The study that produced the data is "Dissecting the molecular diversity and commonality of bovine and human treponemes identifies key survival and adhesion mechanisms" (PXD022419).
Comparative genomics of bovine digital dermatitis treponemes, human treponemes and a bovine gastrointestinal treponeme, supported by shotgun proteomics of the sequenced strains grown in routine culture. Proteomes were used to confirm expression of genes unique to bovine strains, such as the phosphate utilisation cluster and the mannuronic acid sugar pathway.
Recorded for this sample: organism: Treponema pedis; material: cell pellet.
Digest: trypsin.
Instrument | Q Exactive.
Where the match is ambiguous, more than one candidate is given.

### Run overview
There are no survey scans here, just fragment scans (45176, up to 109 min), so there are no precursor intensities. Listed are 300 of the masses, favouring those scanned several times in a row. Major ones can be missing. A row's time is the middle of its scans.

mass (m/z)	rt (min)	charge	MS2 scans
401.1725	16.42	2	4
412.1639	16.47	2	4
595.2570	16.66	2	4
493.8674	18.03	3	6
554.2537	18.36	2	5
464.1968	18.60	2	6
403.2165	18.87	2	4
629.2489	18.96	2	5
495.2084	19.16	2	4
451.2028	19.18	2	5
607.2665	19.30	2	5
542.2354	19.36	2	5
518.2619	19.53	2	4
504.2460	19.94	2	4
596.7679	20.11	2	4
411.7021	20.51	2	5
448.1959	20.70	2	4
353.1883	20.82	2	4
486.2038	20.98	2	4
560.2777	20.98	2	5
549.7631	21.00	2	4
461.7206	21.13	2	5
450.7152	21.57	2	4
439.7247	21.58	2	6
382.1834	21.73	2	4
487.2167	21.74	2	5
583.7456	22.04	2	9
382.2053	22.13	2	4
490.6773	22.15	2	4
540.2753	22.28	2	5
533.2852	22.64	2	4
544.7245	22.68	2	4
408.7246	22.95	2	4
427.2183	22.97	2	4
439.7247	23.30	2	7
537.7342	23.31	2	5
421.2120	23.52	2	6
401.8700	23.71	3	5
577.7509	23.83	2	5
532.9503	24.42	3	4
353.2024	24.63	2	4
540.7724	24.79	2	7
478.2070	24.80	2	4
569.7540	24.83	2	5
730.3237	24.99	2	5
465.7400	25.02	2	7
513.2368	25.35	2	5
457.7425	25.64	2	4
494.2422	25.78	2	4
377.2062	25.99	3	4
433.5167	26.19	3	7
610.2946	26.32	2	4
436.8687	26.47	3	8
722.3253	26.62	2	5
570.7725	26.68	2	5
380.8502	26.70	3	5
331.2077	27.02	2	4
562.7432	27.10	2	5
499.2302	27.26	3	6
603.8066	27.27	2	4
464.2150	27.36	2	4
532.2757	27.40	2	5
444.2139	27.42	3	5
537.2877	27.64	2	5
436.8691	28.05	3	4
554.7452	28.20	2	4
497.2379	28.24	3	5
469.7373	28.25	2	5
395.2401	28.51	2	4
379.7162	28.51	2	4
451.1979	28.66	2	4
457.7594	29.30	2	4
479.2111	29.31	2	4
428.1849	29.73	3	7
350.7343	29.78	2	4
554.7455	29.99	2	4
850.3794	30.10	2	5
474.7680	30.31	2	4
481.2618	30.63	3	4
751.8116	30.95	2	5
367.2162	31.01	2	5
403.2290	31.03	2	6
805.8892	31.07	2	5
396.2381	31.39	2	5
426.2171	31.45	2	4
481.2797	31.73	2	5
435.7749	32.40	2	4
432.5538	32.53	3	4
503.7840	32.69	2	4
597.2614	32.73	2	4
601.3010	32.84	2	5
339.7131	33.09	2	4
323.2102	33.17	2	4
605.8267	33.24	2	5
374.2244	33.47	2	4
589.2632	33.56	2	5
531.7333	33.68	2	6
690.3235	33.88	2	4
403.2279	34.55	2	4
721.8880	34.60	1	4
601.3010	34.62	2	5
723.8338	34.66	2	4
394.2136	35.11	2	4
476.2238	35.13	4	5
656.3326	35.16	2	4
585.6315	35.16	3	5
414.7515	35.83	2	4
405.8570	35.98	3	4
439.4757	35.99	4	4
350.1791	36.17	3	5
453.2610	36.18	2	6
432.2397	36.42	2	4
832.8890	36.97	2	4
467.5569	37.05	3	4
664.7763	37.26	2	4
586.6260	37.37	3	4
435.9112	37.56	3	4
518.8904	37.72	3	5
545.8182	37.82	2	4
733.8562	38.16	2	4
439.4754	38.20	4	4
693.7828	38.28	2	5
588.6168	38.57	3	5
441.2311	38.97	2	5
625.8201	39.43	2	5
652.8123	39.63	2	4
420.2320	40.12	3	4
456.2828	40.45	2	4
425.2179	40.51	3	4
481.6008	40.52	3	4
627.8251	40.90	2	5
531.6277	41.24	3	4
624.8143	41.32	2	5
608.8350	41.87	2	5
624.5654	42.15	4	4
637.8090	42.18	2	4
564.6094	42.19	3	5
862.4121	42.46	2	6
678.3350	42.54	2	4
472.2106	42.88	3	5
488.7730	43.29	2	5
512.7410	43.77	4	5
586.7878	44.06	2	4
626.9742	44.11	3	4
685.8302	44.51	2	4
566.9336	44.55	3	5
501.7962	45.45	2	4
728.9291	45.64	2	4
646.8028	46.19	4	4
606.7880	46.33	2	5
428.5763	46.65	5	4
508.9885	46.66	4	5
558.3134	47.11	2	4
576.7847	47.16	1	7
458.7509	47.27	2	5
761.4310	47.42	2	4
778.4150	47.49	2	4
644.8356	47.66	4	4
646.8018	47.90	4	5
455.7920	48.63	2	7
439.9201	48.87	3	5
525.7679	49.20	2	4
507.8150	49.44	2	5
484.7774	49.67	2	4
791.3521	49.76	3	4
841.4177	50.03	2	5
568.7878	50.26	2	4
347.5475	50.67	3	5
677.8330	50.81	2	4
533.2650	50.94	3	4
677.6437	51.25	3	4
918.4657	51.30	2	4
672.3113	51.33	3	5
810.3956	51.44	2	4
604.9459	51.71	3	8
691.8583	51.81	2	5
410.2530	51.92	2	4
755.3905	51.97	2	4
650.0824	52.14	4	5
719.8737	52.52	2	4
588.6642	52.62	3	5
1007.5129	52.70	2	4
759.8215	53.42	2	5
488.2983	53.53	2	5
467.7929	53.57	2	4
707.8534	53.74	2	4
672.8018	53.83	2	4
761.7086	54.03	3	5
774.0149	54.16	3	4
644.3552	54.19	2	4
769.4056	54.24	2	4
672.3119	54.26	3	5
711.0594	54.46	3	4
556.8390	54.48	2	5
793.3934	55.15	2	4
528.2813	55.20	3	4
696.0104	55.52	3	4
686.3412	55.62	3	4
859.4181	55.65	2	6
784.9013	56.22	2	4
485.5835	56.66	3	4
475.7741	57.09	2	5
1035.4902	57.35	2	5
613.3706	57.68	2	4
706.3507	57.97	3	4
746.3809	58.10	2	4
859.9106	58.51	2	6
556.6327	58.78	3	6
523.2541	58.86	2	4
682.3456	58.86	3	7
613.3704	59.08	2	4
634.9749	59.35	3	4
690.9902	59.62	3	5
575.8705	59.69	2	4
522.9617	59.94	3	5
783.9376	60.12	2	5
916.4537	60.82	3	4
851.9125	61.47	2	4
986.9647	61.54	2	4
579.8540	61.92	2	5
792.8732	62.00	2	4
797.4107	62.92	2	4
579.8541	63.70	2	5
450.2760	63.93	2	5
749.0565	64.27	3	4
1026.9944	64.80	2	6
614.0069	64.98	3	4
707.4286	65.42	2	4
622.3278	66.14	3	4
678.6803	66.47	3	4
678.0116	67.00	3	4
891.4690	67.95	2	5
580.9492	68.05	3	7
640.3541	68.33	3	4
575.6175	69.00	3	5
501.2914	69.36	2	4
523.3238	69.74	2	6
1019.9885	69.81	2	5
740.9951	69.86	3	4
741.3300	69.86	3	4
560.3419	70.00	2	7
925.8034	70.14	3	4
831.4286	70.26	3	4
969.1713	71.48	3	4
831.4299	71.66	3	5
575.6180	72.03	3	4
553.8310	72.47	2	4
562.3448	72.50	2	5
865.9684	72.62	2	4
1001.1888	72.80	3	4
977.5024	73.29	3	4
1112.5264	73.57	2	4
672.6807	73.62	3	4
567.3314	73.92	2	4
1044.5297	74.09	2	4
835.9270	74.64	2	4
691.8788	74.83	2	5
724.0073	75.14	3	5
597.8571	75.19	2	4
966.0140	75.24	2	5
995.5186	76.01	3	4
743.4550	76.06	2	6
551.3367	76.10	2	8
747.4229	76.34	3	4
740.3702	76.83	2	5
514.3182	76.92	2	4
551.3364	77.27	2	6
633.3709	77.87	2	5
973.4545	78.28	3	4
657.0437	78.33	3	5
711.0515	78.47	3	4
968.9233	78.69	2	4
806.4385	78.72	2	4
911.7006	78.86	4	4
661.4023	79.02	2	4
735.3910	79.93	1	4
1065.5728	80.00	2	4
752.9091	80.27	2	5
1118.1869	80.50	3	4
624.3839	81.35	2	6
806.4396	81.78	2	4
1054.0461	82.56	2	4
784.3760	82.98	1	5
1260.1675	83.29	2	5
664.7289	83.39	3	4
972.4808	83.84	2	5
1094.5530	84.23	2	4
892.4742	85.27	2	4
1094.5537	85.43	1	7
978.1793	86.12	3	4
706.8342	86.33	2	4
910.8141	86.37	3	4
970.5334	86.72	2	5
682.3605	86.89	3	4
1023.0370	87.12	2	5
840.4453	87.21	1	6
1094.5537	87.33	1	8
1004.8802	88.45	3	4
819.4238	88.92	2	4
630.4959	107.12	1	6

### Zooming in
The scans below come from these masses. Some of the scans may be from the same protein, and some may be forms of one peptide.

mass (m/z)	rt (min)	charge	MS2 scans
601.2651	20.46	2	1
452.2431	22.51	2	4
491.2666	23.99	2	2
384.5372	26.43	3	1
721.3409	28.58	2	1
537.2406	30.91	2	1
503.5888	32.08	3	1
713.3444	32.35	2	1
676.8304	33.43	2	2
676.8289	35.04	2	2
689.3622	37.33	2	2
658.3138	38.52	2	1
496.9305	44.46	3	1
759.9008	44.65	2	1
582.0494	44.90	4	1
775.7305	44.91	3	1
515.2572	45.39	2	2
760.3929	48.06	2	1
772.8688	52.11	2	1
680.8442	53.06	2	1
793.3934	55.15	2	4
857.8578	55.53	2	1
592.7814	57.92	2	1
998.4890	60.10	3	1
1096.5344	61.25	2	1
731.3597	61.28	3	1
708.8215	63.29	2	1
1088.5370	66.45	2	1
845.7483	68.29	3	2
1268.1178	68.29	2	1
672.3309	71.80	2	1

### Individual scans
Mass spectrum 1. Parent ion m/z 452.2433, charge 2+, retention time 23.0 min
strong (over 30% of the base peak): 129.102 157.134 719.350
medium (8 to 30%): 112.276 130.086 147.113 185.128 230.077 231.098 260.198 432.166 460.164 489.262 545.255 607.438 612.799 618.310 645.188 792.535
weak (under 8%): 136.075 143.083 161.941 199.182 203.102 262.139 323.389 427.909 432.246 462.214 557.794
Rank 1: ALTEDNIK
Confidence: high, 99%
Source protein: prolyl oligopeptidase (TPE_0822, S5ZYW0, Treponema pedis)
Peaks accounted for: y1 147.11, y2 260.20, y4 489.26, y5 618.31, y6 719.35, b2 185.13, y1-H2O 129.10, y1-NH3 130.09, a2 157.13, int. TE-CO 203.10, int. DN 230.08, int. TE 231.10, int. TEDN 460.16

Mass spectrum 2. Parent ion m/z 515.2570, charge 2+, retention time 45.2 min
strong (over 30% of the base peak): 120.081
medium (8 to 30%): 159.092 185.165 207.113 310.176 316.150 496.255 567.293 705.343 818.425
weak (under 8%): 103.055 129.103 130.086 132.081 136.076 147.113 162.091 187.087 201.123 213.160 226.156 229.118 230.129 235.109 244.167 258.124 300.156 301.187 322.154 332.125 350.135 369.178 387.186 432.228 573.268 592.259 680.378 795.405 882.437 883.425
Rank 1: FSDIAWYK
Confidence: high, 99%
Source protein: prolyl oligopeptidase (TPE_0822, S5ZYW0, Treponema pedis)
Peaks accounted for: y1 147.11, y2 310.18, y3 496.26, y4 567.29, y5 680.38, y6 795.41, y7 882.44, b2 235.11, b3 350.14, y1-H2O 129.10, y1-NH3 130.09, b3-H2O 332.13, a2 207.11, int. DI-CO 201.12, int. DI 229.12, int. AW-CO 230.13, int. AW 258.12, int. DIA 300.16, int. SDI 316.15, int. SDIA 387.19, imm. F 120.08, imm. Y 136.08, imm. W 159.09
Another precursor seems to contribute: VIILC[Carbamidomethyl]MGPK (2+), giving b2 213.16, y2 244.17, y3 301.19, y4 432.23, y5 592.26, y6 705.34, y7 818.43

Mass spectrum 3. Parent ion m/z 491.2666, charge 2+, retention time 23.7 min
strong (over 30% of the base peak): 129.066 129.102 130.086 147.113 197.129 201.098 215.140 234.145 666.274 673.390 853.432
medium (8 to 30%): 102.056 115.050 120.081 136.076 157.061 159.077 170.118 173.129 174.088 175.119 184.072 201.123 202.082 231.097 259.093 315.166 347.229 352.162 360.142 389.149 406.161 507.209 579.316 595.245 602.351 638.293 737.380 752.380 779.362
Rank 1: KTEEFLSK
Confidence: high, 99%
Source protein: prolyl oligopeptidase (TPE_0822, S5ZYW0, Treponema pedis)
Peaks accounted for: y1 147.11, y2 234.15, y3 347.23, y6 752.38, y7 853.43, y1-H2O 129.10, y1-NH3 130.09, imm. E 102.06, imm. F 120.08

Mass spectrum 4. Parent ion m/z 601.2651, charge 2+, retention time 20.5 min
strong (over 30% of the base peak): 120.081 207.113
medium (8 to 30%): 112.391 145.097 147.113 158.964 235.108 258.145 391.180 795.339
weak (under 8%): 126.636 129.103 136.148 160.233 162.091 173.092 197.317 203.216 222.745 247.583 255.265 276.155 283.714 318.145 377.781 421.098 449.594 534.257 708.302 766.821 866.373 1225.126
Rank 1: SFTASTSEDEK
Confidence: high, 99%
Source protein: prolyl oligopeptidase (TPE_0822, S5ZYW0, Treponema pedis)
Peaks accounted for: y1 147.11, y2 276.16, y3 391.18, y6 708.30, y7 795.34, y8 866.37, b2 235.11, y1-H2O 129.10, y2-H2O 258.15, b3-H2O 318.15, a2 207.11, int. TA-CO 145.10, int. TA 173.09, imm. F 120.08

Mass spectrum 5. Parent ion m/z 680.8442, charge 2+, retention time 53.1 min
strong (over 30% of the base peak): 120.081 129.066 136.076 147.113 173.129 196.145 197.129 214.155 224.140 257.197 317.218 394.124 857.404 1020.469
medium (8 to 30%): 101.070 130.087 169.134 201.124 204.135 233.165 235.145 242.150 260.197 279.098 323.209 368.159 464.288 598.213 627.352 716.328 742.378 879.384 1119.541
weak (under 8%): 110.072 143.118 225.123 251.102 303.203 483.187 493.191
Rank 1: QIVYDDYFGIK
Confidence: high, 99%
Source protein: prolyl oligopeptidase (TPE_0822, S5ZYW0, Treponema pedis)
Peaks accounted for: y1 147.11, y2 260.20, y3 317.22, y4 464.29, y5 627.35, y6 742.38, y7 857.40, y8 1020.47, y9 1119.54, b2 242.15, y1-NH3 130.09, b2-H2O 224.14, b2-NH3 225.12, b3-H2O 323.21, b6-H2O 716.33, b7-H2O 879.38, a1 101.07, a2 214.16, int. YD-CO 251.10, int. YD 279.10, int. YFG 368.16, int. YDD 394.12, int. DYFG 483.19, int. VYDD 493.19, imm. F 120.08, imm. Y 136.08

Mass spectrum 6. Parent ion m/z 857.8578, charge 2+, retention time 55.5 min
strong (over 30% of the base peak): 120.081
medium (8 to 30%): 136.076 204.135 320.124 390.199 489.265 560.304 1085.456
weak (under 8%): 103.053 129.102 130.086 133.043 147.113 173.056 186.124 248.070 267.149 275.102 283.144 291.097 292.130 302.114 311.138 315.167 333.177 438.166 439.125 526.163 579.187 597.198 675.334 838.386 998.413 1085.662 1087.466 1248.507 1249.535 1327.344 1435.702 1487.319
Rank 1: DGFFYSC[Carbamidomethyl]YDAVGEGK
Confidence: high, 99%
Source protein: prolyl oligopeptidase (TPE_0822, S5ZYW0, Treponema pedis)
Peaks accounted for: y1 147.11, y2 204.14, y3 333.18, y4 390.20, y5 489.27, y6 560.30, y7 675.33, y8 838.39, y10 1085.46, b2 173.06, b3 320.12, y1-H2O 129.10, y1-NH3 130.09, y2-H2O 186.12, y3-H2O 315.17, b3-H2O 302.11, a3 292.13, int. SC[Carbamidomethyl] 248.07, int. FY-CO 283.14, int. FY 311.14, int. SC[Carbamidomethyl]YD 526.16, imm. F 120.08, imm. C(cam) 133.04, imm. Y 136.08

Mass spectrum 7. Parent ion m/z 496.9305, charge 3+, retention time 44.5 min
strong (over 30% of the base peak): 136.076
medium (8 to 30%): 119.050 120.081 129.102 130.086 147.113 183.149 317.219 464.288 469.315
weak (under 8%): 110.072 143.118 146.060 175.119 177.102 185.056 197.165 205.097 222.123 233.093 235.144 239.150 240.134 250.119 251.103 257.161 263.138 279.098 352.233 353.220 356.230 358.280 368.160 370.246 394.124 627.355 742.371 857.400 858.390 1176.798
Compared with scan 5, this peptide measures about 128.10 Da heavier. Recurring here: that scan's y1, y3, y4, y5, y6 and y7. Moved by the same mass: that scan's b2 to 370.25 (b3 here).
Rank 1: KQIVYDDYFGIK
Confidence: high, 99%
Source protein: prolyl oligopeptidase (TPE_0822, S5ZYW0, Treponema pedis)
Peaks accounted for: y1 147.11, y3 317.22, y4 464.29, y5 627.36, y6 742.37, y7 857.40, b2 257.16, b3 370.25, b4 469.32, y1-H2O 129.10, y1-NH3 130.09, b2-H2O 239.15, b2-NH3 240.13, b3-H2O 352.23, b3-NH3 353.22, int. FG-CO 177.10, int. FG 205.10, int. VY-CO 235.14, int. YD-CO 251.10, int. VY 263.14, int. YD 279.10, int. YFG 368.16, int. YDD 394.12, imm. F 120.08, imm. Y 136.08

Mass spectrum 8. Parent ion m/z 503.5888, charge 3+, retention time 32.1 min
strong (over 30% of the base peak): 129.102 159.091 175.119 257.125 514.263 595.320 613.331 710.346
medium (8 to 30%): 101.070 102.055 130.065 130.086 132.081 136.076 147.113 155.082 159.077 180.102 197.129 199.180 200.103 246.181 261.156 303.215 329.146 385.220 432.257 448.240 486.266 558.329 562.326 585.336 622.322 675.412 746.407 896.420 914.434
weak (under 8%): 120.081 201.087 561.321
Rank 1: RVEEVWDYEKR
Confidence: high, 99%
Source protein: prolyl oligopeptidase (TPE_0822, S5ZYW0, Treponema pedis)
Peaks accounted for: y1 175.12, y2 303.22, y3 432.26, y4 595.32, y5 710.35, y6 896.42, b3 385.22, b4 514.26, b5 613.33, b7 914.43, a4 486.27, a5 585.34, imm. E 102.06, imm. Y 136.08, imm. W 159.09

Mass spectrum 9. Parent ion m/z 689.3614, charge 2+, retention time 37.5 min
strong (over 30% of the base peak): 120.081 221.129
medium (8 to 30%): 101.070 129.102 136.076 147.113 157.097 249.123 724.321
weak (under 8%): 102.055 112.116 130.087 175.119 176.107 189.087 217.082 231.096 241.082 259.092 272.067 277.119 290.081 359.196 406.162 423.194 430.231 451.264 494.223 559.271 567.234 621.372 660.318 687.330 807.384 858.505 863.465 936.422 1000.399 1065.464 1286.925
Rank 1: TDGLQNQGIIYR
Confidence: fairly high, 90%
Source protein: a variant or close relative of prolyl oligopeptidase (TPE_0822, S5ZYW0, Treponema pedis)
Peaks accounted for: y1 175.12, y3 451.26, y5 621.37, y7 863.47, b2 217.08, a2 189.09, imm. Q 101.07, imm. Y 136.08

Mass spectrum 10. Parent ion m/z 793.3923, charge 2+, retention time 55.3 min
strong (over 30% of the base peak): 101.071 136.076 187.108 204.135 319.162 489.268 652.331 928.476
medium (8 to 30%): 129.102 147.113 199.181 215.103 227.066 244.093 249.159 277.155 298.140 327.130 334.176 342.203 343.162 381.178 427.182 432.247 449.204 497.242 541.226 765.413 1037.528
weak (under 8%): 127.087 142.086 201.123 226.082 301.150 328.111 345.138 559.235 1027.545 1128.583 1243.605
Rank 1: DVQDTVYIYGIDGK
Confidence: high, 99%
Source protein: prolyl oligopeptidase (TPE_0822, S5ZYW0, Treponema pedis)
Peaks accounted for: y1 147.11, y2 204.14, y3 319.16, y4 432.25, y5 489.27, y6 652.33, y7 765.41, y8 928.48, y9 1027.55, b2 215.10, b3 343.16, b5 559.24, y1-H2O 129.10, y3-H2O 301.15, b5-H2O 541.23, a2 187.11, int. TV 201.12, int. QD 244.09, int. YI-CO 249.16, int. YI 277.16, int. QDT-H2O 327.13, int. IYG 334.18, int. QDT 345.14, int. YGID 449.20, int. YIYG 497.24, imm. Q 101.07, imm. Y 136.08

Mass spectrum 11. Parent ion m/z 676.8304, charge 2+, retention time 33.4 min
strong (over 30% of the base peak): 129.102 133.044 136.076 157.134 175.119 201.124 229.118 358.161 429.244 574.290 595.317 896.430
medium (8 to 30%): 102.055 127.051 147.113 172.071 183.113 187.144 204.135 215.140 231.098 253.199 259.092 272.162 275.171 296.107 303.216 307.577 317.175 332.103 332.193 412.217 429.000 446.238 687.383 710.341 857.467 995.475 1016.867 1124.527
Compared with scan 8, this peptide measures about 156.10 Da lighter. Shared peaks include that scan's y1, y2, y4, y5 and y6. Moved by the same mass: scan 8's b3 to 229.12 (b2 here), b4 to 358.16 (b3 here).
Rank 1: VEEVWDYEKR
Confidence: high, 99%
Source protein: prolyl oligopeptidase (TPE_0822, S5ZYW0, Treponema pedis)
Peaks accounted for: y1 175.12, y2 303.22, y4 595.32, y5 710.34, y6 896.43, y7 995.48, y8 1124.53, b2 229.12, b3 358.16, a2 201.12, int. EE-CO 231.10, int. EE 259.09, imm. E 102.06, imm. Y 136.08

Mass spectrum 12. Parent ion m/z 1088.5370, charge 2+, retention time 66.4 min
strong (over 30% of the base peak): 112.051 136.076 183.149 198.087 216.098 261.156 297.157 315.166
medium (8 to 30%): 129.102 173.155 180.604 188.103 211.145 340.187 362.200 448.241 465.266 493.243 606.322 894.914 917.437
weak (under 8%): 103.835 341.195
Rank 1: NTVYPIETDGGYLFLMTNK
Confidence: fairly high, 90%
Source protein: prolyl oligopeptidase (TPE_0822, S5ZYW0, Treponema pedis)
Peaks accounted for: y2 261.16, y3 362.20, y4 493.24, y5 606.32, b2 216.10, b3 315.17, y1-H2O 129.10, b2-H2O 198.09, b3-H2O 297.16, a2 188.10, int. PI-CO 183.15, int. PI 211.15, int. PIE 340.19, imm. Y 136.08

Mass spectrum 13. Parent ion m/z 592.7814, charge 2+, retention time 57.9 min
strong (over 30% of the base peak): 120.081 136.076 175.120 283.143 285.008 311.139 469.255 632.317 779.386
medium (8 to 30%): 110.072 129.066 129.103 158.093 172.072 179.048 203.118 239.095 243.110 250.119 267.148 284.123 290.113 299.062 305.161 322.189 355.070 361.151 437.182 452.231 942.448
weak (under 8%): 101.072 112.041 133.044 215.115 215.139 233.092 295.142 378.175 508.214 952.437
Rank 1: AGNYFYFFR
Confidence: high, 99%
Source protein: prolyl oligopeptidase (TPE_0822, S5ZYW0, Treponema pedis)
Peaks accounted for: y1 175.12, y2 322.19, y3 469.26, y4 632.32, y5 779.39, y6 942.45, b2 129.07, b3 243.11, y1-NH3 158.09, y2-NH3 305.16, y3-NH3 452.23, a2 101.07, a3 215.12, int. GN 172.07, int. FF-CO 267.15, int. YF-CO 283.14, int. FF 295.14, int. YF 311.14, imm. F 120.08, imm. Y 136.08

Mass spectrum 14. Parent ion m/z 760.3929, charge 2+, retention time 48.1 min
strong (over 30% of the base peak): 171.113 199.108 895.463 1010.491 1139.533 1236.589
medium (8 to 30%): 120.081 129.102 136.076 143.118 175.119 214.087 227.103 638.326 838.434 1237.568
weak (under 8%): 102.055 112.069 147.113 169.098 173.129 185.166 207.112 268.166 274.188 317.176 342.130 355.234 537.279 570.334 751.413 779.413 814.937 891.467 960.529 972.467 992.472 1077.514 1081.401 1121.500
Rank 1: VALPEN[Deamidated]GSITFSGAR
Confidence: high, 99%
Source protein: prolyl oligopeptidase (TPE_0822, S5ZYW0, Treponema pedis)
Peaks accounted for: y1 175.12, y5 537.28, y6 638.33, y7 751.41, y8 838.43, y9 895.46, y10 1010.49, y11 1139.53, y12 1236.59, b2 171.11, y10-H2O 992.47, a2 143.12, int. PE-CO 199.11, int. PE 227.10, int. PEN[Deamidated] 342.13, imm. E 102.06, imm. F 120.08

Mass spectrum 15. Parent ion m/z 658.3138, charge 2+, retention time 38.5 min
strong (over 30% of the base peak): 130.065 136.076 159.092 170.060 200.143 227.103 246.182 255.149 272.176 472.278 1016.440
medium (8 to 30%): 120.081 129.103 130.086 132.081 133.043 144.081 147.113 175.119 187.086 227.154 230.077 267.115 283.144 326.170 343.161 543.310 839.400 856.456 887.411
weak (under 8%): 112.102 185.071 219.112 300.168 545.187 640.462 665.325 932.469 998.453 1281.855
Rank 1: WLEDDNAPEVK
Confidence: high, 99%
Source protein: prolyl oligopeptidase (TPE_0822, S5ZYW0, Treponema pedis)
Peaks accounted for: y1 147.11, y2 246.18, y4 472.28, y5 543.31, y8 887.41, y9 1016.44, b2 300.17, y1-H2O 129.10, y1-NH3 130.09, y9-H2O 998.45, a2 272.18, int. PE 227.10, int. DN 230.08, int. PEV 326.17, imm. W 159.09

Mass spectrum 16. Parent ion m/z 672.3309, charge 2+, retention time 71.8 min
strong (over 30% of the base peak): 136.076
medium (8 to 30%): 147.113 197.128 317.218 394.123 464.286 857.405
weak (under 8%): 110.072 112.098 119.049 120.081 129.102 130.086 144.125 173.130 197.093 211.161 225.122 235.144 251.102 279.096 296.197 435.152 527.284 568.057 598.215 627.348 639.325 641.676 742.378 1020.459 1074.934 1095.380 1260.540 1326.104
Against scan 5, the neutral mass is about 17.03 Da lighter. Shared peaks include scan 5's y1, y3, y4, y5, y6, y7 and y8. Moved by the same mass: scan 5's b2 to 225.12.
Rank 1: [Gln->pyro-Glu]-QIVYDDYFGIK
Confidence: high, 99%
Source protein: prolyl oligopeptidase (TPE_0822, S5ZYW0, Treponema pedis)
Peaks accounted for: y1 147.11, y3 317.22, y4 464.29, y5 627.35, y6 742.38, y7 857.41, y8 1020.46, b2 225.12, y1-H2O 129.10, y1-NH3 130.09, a2 197.13, a3 296.20, int. YD-CO 251.10, int. YD 279.10, int. YDD 394.12, imm. F 120.08, imm. Y 136.08

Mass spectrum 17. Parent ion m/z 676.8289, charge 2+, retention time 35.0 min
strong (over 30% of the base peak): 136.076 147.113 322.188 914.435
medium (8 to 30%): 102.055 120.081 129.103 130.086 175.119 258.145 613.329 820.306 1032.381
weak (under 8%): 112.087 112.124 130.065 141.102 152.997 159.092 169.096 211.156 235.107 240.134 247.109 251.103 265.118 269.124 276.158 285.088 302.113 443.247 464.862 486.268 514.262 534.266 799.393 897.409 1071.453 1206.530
Relative to scan 8, this peptide measures about 156.10 Da lighter. Recurring here: scan 8's b4, b5 and b7. Shifted by that mass: scan 8's y2 to 147.11 (y1 here), y3 to 276.16 (y2 here).
Rank 1: RVEEVWDYEK
Confidence: fairly high, 90%
Source protein: prolyl oligopeptidase (TPE_0822, S5ZYW0, Treponema pedis)
Peaks accounted for: y1 147.11, y2 276.16, b4 514.26, b5 613.33, b7 914.44, b9 1206.53, y1-H2O 129.10, y1-NH3 130.09, y2-H2O 258.15, b7-NH3 897.41, a4 486.27, int. WD 302.11, imm. E 102.06, imm. R-NH3 112.09, imm. Y 136.08, imm. W 159.09

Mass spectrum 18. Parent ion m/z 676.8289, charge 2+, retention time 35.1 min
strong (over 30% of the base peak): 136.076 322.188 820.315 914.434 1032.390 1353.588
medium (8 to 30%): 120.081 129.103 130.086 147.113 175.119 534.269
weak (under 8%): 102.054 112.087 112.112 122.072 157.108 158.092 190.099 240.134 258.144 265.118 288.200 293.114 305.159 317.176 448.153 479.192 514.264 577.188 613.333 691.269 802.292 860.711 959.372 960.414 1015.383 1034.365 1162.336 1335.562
Same precursor as scan 17 and at about the same time. Shared peaks include that scan's b4, b5, b7 and y1.
Rank 1: RVEEVWDYEK
Confidence: fairly high, 85%
Source protein: prolyl oligopeptidase (TPE_0822, S5ZYW0, Treponema pedis)
Peaks accounted for: y1 147.11, b4 514.26, b5 613.33, b7 914.43, y1-H2O 129.10, y1-NH3 130.09, y2-H2O 258.14, imm. E 102.05, imm. R-NH3 112.09, imm. Y 136.08

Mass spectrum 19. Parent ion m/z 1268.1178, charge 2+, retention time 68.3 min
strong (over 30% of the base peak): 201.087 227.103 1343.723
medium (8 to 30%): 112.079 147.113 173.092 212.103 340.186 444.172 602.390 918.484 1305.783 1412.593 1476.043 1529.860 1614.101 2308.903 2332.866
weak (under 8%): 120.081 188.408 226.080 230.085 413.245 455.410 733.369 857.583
Rank 1: AEENPELFFDPNTLSNDGTIALK
Confidence: fairly high, 90%
Source protein: prolyl oligopeptidase (TPE_0822, S5ZYW0, Treponema pedis)
Peaks accounted for: y1 147.11, y6 602.39, y9 918.48, y13 1343.72, b2 201.09, b4 444.17, a2 173.09, int. NP 212.10, int. PE 227.10, int. PEL 340.19, imm. F 120.08

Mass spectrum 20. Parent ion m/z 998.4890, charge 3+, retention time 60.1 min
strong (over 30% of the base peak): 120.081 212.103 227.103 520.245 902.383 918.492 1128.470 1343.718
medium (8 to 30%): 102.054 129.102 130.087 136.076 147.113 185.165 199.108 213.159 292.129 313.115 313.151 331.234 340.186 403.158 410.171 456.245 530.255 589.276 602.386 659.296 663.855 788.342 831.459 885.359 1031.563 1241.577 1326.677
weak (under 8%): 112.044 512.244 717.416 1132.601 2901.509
Against scan 19, the neutral mass is about 458.22 Da heavier. The peaks in common include that scan's y1, y6, y9 and y13. Moved by the same mass: scan 19's b2 to 659.30 (b6 here), b4 to 902.38 (b8 here).
Rank 1: NSEKAEENPELFFDPNTLSNDGTIALK
Confidence: high, 99%
Source protein: prolyl oligopeptidase (TPE_0822, S5ZYW0, Treponema pedis)
Peaks accounted for: y1 147.11, y3 331.23, y6 602.39, y7 717.42, y8 831.46, y9 918.49, y10 1031.56, y13 1343.72, b5 530.26, b6 659.30, b7 788.34, b8 902.38, b10 1128.47, b11 1241.58, y1-H2O 129.10, y1-NH3 130.09, y13-NH3 1326.68, y13-NH3²⁺ 663.86, b3-H2O 313.12, b5-H2O 512.24, b8-NH3 885.36, int. PE-CO 199.11, int. NP 212.10, int. PE 227.10, int. PNT 313.15, int. PEL 340.19, int. FFD 410.17, imm. E 102.05, imm. F 120.08

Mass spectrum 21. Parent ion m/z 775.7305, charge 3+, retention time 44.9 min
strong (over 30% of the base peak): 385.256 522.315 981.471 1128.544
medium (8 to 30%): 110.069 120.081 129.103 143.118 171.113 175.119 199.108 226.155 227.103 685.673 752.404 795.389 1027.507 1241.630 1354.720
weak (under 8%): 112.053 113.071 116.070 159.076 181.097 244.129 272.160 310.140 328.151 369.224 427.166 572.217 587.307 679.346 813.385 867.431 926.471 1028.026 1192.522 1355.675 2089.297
Rank 1: LGTPETEDKLIFNDTEHPLR
Confidence: high, 99%
Source protein: prolyl oligopeptidase (TPE_0822, S5ZYW0, Treponema pedis)
Peaks accounted for: y1 175.12, y3 385.26, y4 522.32, y6 752.40, y7 867.43, y8 981.47, y9 1128.54, y10 1241.63, y11 1354.72, y17²⁺ 1027.51, b2 171.11, b3 272.16, a2 143.12, int. GT 159.08, int. TP-H2O 181.10, int. TP 199.11, int. PE 227.10, int. DK 244.13, int. TPE-H2O 310.14, int. TPE 328.15, int. PETED 572.22, imm. H 110.07, imm. F 120.08

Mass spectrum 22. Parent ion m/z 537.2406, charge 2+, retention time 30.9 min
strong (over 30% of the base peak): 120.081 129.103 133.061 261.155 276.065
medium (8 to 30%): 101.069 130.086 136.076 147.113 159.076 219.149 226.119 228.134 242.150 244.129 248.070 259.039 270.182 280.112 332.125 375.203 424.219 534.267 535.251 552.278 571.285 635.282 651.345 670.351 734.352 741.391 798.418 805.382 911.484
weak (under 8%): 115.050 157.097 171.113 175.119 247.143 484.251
Rank 1: DC[Carbamidomethyl]FVQYNK
Confidence: high, 99%
Source protein: prolyl oligopeptidase (TPE_0822, S5ZYW0, Treponema pedis)
Peaks accounted for: y1 147.11, y2 261.16, y3 424.22, y4 552.28, y5 651.35, y6 798.42, b2 276.07, y1-H2O 129.10, y1-NH3 130.09, y2-NH3 244.13, y4-H2O 534.27, y4-NH3 535.25, a2 248.07, int. FV-CO 219.15, int. VQ 228.13, int. FV 247.14, int. FVQ 375.20, imm. Q 101.07, imm. F 120.08, imm. Y 136.08

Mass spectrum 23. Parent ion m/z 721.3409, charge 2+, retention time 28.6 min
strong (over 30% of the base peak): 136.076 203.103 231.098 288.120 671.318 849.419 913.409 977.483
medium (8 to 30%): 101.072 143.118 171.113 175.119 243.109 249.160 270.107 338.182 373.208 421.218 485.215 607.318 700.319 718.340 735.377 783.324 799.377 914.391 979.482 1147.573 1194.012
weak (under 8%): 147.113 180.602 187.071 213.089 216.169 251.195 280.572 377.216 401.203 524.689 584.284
Rank 1: TEGLQNQSVM[Oxidation]YR
Confidence: high, 99%
Source protein: prolyl oligopeptidase (TPE_0822, S5ZYW0, Treponema pedis)
Peaks accounted for: y1 175.12, y2 338.18, y3 485.22, y4 584.28, y5 671.32, y6 799.38, b2 231.10, b3 288.12, b4 401.20, y3-CH4SO 421.22, y5-CH4SO 607.32, y6-CH4SO 735.38, y7-CH4SO 849.42, y8-CH4SO 977.48, b2-H2O 213.09, b3-H2O 270.11, a2 203.10, a4 373.21, int. GL-CO 143.12, int. GL 171.11, int. EG 187.07, int. QN 243.11, imm. Q 101.07, imm. Y 136.08

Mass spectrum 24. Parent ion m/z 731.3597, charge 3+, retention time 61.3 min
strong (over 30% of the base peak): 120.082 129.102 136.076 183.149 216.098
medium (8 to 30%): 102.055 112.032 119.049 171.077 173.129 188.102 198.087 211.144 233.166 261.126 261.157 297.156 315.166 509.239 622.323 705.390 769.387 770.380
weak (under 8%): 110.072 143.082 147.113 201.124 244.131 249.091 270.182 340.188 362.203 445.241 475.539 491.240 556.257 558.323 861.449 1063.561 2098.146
Against scan 12, this peptide measures about 16.00 Da heavier. Recurring here: that scan's b2, b3, y2 and y3. Shifted by that mass: scan 12's y4 to 509.24, y5 to 622.32.
Rank 1: NTVYPIETDGGYLFLM[Oxidation]TNK
Confidence: fairly high, 90%
Source protein: prolyl oligopeptidase (TPE_0822, S5ZYW0, Treponema pedis)
Peaks accounted for: y1 147.11, y2 261.16, y3 362.20, y4 509.24, y5 622.32, y6 769.39, b2 216.10, b3 315.17, y1-H2O 129.10, y2-NH3 244.13, y4-CH4SO 445.24, y5-CH4SO 558.32, y6-CH4SO 705.39, b2-H2O 198.09, b3-H2O 297.16, a2 188.10, int. TV-CO 173.13, int. PI-CO 183.15, int. TV 201.12, int. PI 211.14, int. M[Oxidation]T 249.09, int. LM[Oxidation] 261.13, int. PIE 340.19, int. PIETD 556.26, imm. E 102.06, imm. F 120.08, imm. Y 136.08

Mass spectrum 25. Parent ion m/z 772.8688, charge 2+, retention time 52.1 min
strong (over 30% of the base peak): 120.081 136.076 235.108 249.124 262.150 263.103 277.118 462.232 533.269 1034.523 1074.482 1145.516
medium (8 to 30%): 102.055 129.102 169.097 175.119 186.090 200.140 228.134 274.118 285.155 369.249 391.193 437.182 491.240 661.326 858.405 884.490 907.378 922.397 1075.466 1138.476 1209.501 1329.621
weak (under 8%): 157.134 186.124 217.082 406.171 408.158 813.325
Rank 1: DFFTPAVDFDDKK
Confidence: low, 60%
Source protein: prolyl oligopeptidase (TPE_0822, S5ZYW0, Treponema pedis), if the peptide is right
Peaks accounted for: y9 1034.52, b2 263.10, y1-H2O 129.10, a2 235.11, imm. F 120.08
Another precursor seems to contribute: FEMAYNGIAIASENM[Oxidation]QAAESR (3+), giving y1 175.12, y2 262.15, b2 277.12, y3 391.19, b3 408.16, y4 462.23, y5 533.27, y6 661.33, b7 813.33, y10 1138.48

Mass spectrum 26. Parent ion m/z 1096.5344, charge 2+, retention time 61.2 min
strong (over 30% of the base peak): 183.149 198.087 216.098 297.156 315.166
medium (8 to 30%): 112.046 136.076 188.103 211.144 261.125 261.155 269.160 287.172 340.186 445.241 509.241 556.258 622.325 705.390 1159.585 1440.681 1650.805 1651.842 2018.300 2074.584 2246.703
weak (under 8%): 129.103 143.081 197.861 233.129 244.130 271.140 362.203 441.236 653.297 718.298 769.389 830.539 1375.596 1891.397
The same neutral mass as scan 24, in a different charge state and at about the same time. The peaks in common include that scan's b2, b3, y2, y3, y4, y5 and y6.
Rank 1: NTVYPIETDGGYLFLM[Oxidation]TNK
Confidence: fairly high, 90%
Source protein: prolyl oligopeptidase (TPE_0822, S5ZYW0, Treponema pedis)
Peaks accounted for: y2 261.16, y3 362.20, y4 509.24, y5 622.33, y6 769.39, y10 1159.59, b2 216.10, b3 315.17, y1-H2O 129.10, y2-NH3 244.13, y4-CH4SO 445.24, y6-CH4SO 705.39, b2-H2O 198.09, b3-H2O 297.16, a2 188.10, a3 287.17, int. PI-CO 183.15, int. PI 211.14, int. YP-CO 233.13, int. YP 261.13, int. PIE 340.19, int. PIET 441.24, int. PIETD 556.26, imm. Y 136.08

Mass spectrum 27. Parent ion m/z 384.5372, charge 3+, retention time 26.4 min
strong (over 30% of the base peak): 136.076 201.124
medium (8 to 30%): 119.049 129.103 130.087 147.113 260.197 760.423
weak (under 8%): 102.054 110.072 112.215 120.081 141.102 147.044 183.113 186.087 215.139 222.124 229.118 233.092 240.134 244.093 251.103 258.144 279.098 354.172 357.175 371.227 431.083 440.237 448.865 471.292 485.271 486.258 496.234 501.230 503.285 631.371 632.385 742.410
Rank 1: YDIEKNELK
Confidence: high, 99%
Source protein: prolyl oligopeptidase (TPE_0822, S5ZYW0, Treponema pedis)
Peaks accounted for: y1 147.11, y2 260.20, y4 503.29, y6 760.42, b2 279.10, y1-H2O 129.10, y1-NH3 130.09, y3-H2O 371.23, y4-H2O 485.27, y4-NH3 486.26, y6-H2O 742.41, a2 251.10, int. DI-CO 201.12, int. DI 229.12, int. EK-H2O 240.13, int. NE 244.09, int. EK 258.14, int. NEL 357.18, int. EKNE 501.23, imm. E 102.05, imm. Y 136.08

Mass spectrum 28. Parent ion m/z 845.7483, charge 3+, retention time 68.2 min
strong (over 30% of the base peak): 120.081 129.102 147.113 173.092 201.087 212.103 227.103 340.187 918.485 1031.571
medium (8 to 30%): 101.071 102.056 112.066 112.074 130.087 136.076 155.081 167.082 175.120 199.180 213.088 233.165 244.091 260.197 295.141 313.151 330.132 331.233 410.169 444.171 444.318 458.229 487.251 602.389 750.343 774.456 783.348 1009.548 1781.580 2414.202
Same neutral mass as scan 19, at another charge and at about the same time. The peaks in common include that scan's b2, b4, y1, y6 and y9.
Rank 1: AEENPELFFDPNTLSNDGTIALK
Confidence: high, 99%
Source protein: prolyl oligopeptidase (TPE_0822, S5ZYW0, Treponema pedis)
Peaks accounted for: y1 147.11, y2 260.20, y3 331.23, y4 444.32, y6 602.39, y9 918.49, y10 1031.57, b2 201.09, b3 330.13, b4 444.17, b7 783.35, y1-H2O 129.10, y1-NH3 130.09, a2 173.09, int. NP 212.10, int. DP 213.09, int. PE 227.10, int. EN 244.09, int. PNT-H2O 295.14, int. PNT 313.15, int. PEL 340.19, int. FFD 410.17, int. PELF 487.25, imm. E 102.06, imm. F 120.08

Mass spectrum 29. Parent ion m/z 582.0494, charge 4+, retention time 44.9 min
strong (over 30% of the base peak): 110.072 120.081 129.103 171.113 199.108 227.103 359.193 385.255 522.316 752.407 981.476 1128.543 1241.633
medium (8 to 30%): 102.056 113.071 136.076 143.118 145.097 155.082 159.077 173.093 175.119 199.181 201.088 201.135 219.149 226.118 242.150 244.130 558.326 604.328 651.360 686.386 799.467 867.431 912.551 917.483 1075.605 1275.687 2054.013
Same neutral mass as scan 21, at another charge and at about the same time. The peaks in common include scan 21's y1, y3, y4, y6, y7, y8, y9 and y10.
Rank 1: LGTPETEDKLIFNDTEHPLR
Confidence: high, 99%
Source protein: prolyl oligopeptidase (TPE_0822, S5ZYW0, Treponema pedis)
Peaks accounted for: y1 175.12, y3 385.26, y4 522.32, y5 651.36, y6 752.41, y7 867.43, y8 981.48, y9 1128.54, y10 1241.63, y17 2054.01, b2 171.11, a2 143.12, int. GT 159.08, int. TP 199.11, int. PE 227.10, int. DK 244.13, imm. E 102.06, imm. H 110.07, imm. F 120.08

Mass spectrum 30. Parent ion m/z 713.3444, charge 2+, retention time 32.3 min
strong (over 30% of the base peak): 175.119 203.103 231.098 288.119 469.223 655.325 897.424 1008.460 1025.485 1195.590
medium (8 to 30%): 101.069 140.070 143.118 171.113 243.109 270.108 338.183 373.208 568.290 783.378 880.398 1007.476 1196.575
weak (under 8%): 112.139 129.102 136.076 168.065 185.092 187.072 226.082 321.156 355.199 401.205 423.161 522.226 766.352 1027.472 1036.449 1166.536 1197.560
Against scan 23, this peptide measures about 15.99 Da lighter. Recurring here: scan 23's b2, b3, b4, y1 and y2. Moved by the same mass: scan 23's y3 to 469.22, y4 to 568.29, y5 to 655.33, y6 to 783.38.
Rank 1: TEGLQNQSVMYR
Confidence: high, 99%
Source protein: prolyl oligopeptidase (TPE_0822, S5ZYW0, Treponema pedis)
Peaks accounted for: y1 175.12, y2 338.18, y3 469.22, y4 568.29, y5 655.33, y6 783.38, y7 897.42, y8 1025.49, y10 1195.59, b2 231.10, b3 288.12, b4 401.21, y2-NH3 321.16, y6-NH3 766.35, y7-NH3 880.40, y8-H2O 1007.48, y8-NH3 1008.46, b3-H2O 270.11, a2 203.10, a4 373.21, int. GL-CO 143.12, int. GL 171.11, int. EG 187.07, int. QN 243.11, imm. Y 136.08

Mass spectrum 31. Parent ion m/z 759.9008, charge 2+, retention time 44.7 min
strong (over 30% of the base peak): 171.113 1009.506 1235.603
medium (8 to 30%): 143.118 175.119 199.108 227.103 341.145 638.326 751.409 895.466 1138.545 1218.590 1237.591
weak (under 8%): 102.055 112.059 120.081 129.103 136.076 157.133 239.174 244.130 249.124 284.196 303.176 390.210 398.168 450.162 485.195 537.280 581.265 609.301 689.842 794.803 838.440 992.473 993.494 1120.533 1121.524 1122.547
Against scan 14, the neutral mass is about 0.98 Da lighter. Recurring here: that scan's b2, y1, y5, y6, y7, y8 and y9. Shifted by that mass: scan 14's y10 to 1009.51, y11 to 1138.55, y12 to 1235.60.
Rank 1: VALPENGSITFSGAR
Confidence: high, 99%
Source protein: prolyl oligopeptidase (TPE_0822, S5ZYW0, Treponema pedis)
Peaks accounted for: y1 175.12, y3 303.18, y4 390.21, y5 537.28, y6 638.33, y7 751.41, y8 838.44, y9 895.47, y10 1009.51, y11 1138.55, y12 1235.60, b2 171.11, b3 284.20, y10-NH3 992.47, y11-H2O 1120.53, y11-NH3 1121.52, y12-H2O²⁺ 609.30, a2 143.12, int. PE-CO 199.11, int. PE 227.10, int. TF 249.12, int. PEN 341.15, int. PENG 398.17, int. PENGS 485.20, imm. E 102.06, imm. F 120.08

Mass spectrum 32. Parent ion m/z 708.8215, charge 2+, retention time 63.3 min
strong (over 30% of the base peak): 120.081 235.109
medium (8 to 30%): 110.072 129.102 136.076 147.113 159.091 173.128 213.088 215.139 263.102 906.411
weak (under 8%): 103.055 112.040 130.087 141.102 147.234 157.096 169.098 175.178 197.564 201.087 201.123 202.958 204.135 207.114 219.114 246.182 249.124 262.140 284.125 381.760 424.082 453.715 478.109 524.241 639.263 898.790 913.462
Rank 1: DFFTPAVDFDDK
Confidence: high, 99%
Source protein: prolyl oligopeptidase (TPE_0822, S5ZYW0, Treponema pedis)
Peaks accounted for: y1 147.11, y2 262.14, y4 524.24, y5 639.26, y8 906.41, y8²⁺ 453.72, b2 263.10, y1-H2O 129.10, y1-NH3 130.09, a2 235.11, int. PA-CO 141.10, int. PA 169.10, int. FT 249.12, imm. F 120.08

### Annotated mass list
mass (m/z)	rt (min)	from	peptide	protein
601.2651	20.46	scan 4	SFTASTSEDEK	prolyl oligopeptidase (S5ZYW0)
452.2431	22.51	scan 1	ALTEDNIK	prolyl oligopeptidase (S5ZYW0)
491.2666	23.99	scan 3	KTEEFLSK	prolyl oligopeptidase (S5ZYW0)
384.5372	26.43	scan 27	YDIEKNELK	prolyl oligopeptidase (S5ZYW0)
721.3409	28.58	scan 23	TEGLQNQSVM[Oxidation]YR	prolyl oligopeptidase (S5ZYW0)
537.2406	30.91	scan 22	DC[Carbamidomethyl]FVQYNK	prolyl oligopeptidase (S5ZYW0)
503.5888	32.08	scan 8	RVEEVWDYEKR	prolyl oligopeptidase (S5ZYW0)
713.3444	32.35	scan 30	TEGLQNQSVMYR	prolyl oligopeptidase (S5ZYW0)
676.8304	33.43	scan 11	VEEVWDYEKR	prolyl oligopeptidase (S5ZYW0)
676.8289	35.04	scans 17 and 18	RVEEVWDYEK	prolyl oligopeptidase (S5ZYW0)
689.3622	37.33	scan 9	TDGLQNQGIIYR	a variant or close relative of prolyl oligopeptidase (S5ZYW0)
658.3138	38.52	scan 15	WLEDDNAPEVK	prolyl oligopeptidase (S5ZYW0)
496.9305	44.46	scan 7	KQIVYDDYFGIK	prolyl oligopeptidase (S5ZYW0)
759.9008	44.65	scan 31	VALPENGSITFSGAR	prolyl oligopeptidase (S5ZYW0)
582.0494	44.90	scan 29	LGTPETEDKLIFNDTEHPLR	prolyl oligopeptidase (S5ZYW0)
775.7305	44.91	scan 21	LGTPETEDKLIFNDTEHPLR	prolyl oligopeptidase (S5ZYW0)
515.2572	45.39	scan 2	FSDIAWYK	prolyl oligopeptidase (S5ZYW0)
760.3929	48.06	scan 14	VALPEN[Deamidated]GSITFSGAR	prolyl oligopeptidase (S5ZYW0)
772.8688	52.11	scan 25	DFFTPAVDFDDKK (uncertain)	prolyl oligopeptidase (S5ZYW0), if the peptide is right
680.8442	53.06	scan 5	QIVYDDYFGIK	prolyl oligopeptidase (S5ZYW0)
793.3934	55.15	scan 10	DVQDTVYIYGIDGK	prolyl oligopeptidase (S5ZYW0)
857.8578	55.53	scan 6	DGFFYSC[Carbamidomethyl]YDAVGEGK	prolyl oligopeptidase (S5ZYW0)
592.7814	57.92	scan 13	AGNYFYFFR	prolyl oligopeptidase (S5ZYW0)
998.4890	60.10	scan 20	NSEKAEENPELFFDPNTLSNDGTIALK	prolyl oligopeptidase (S5ZYW0)
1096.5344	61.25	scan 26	NTVYPIETDGGYLFLM[Oxidation]TNK	prolyl oligopeptidase (S5ZYW0)
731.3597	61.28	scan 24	NTVYPIETDGGYLFLM[Oxidation]TNK	prolyl oligopeptidase (S5ZYW0)
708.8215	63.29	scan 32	DFFTPAVDFDDK	prolyl oligopeptidase (S5ZYW0)
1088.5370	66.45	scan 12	NTVYPIETDGGYLFLMTNK	prolyl oligopeptidase (S5ZYW0)
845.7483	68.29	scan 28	AEENPELFFDPNTLSNDGTIALK	prolyl oligopeptidase (S5ZYW0)
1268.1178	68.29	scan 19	AEENPELFFDPNTLSNDGTIALK	prolyl oligopeptidase (S5ZYW0)
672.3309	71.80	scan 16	[Gln->pyro-Glu]-QIVYDDYFGIK	prolyl oligopeptidase (S5ZYW0)

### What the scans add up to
- Scans 1, 2, 3, 4, 5, 6, 7, 8, 9, 10, 11, 12, 13, 14, 15, 16, 17, 18, 19, 20, 21, 22, 23, 24, 26, 27, 28, 29, 30, 31 and 32: 23 peptides of prolyl oligopeptidase (TPE_0822, S5ZYW0, Treponema pedis) or of its close relatives. Scan 25 may belong here too.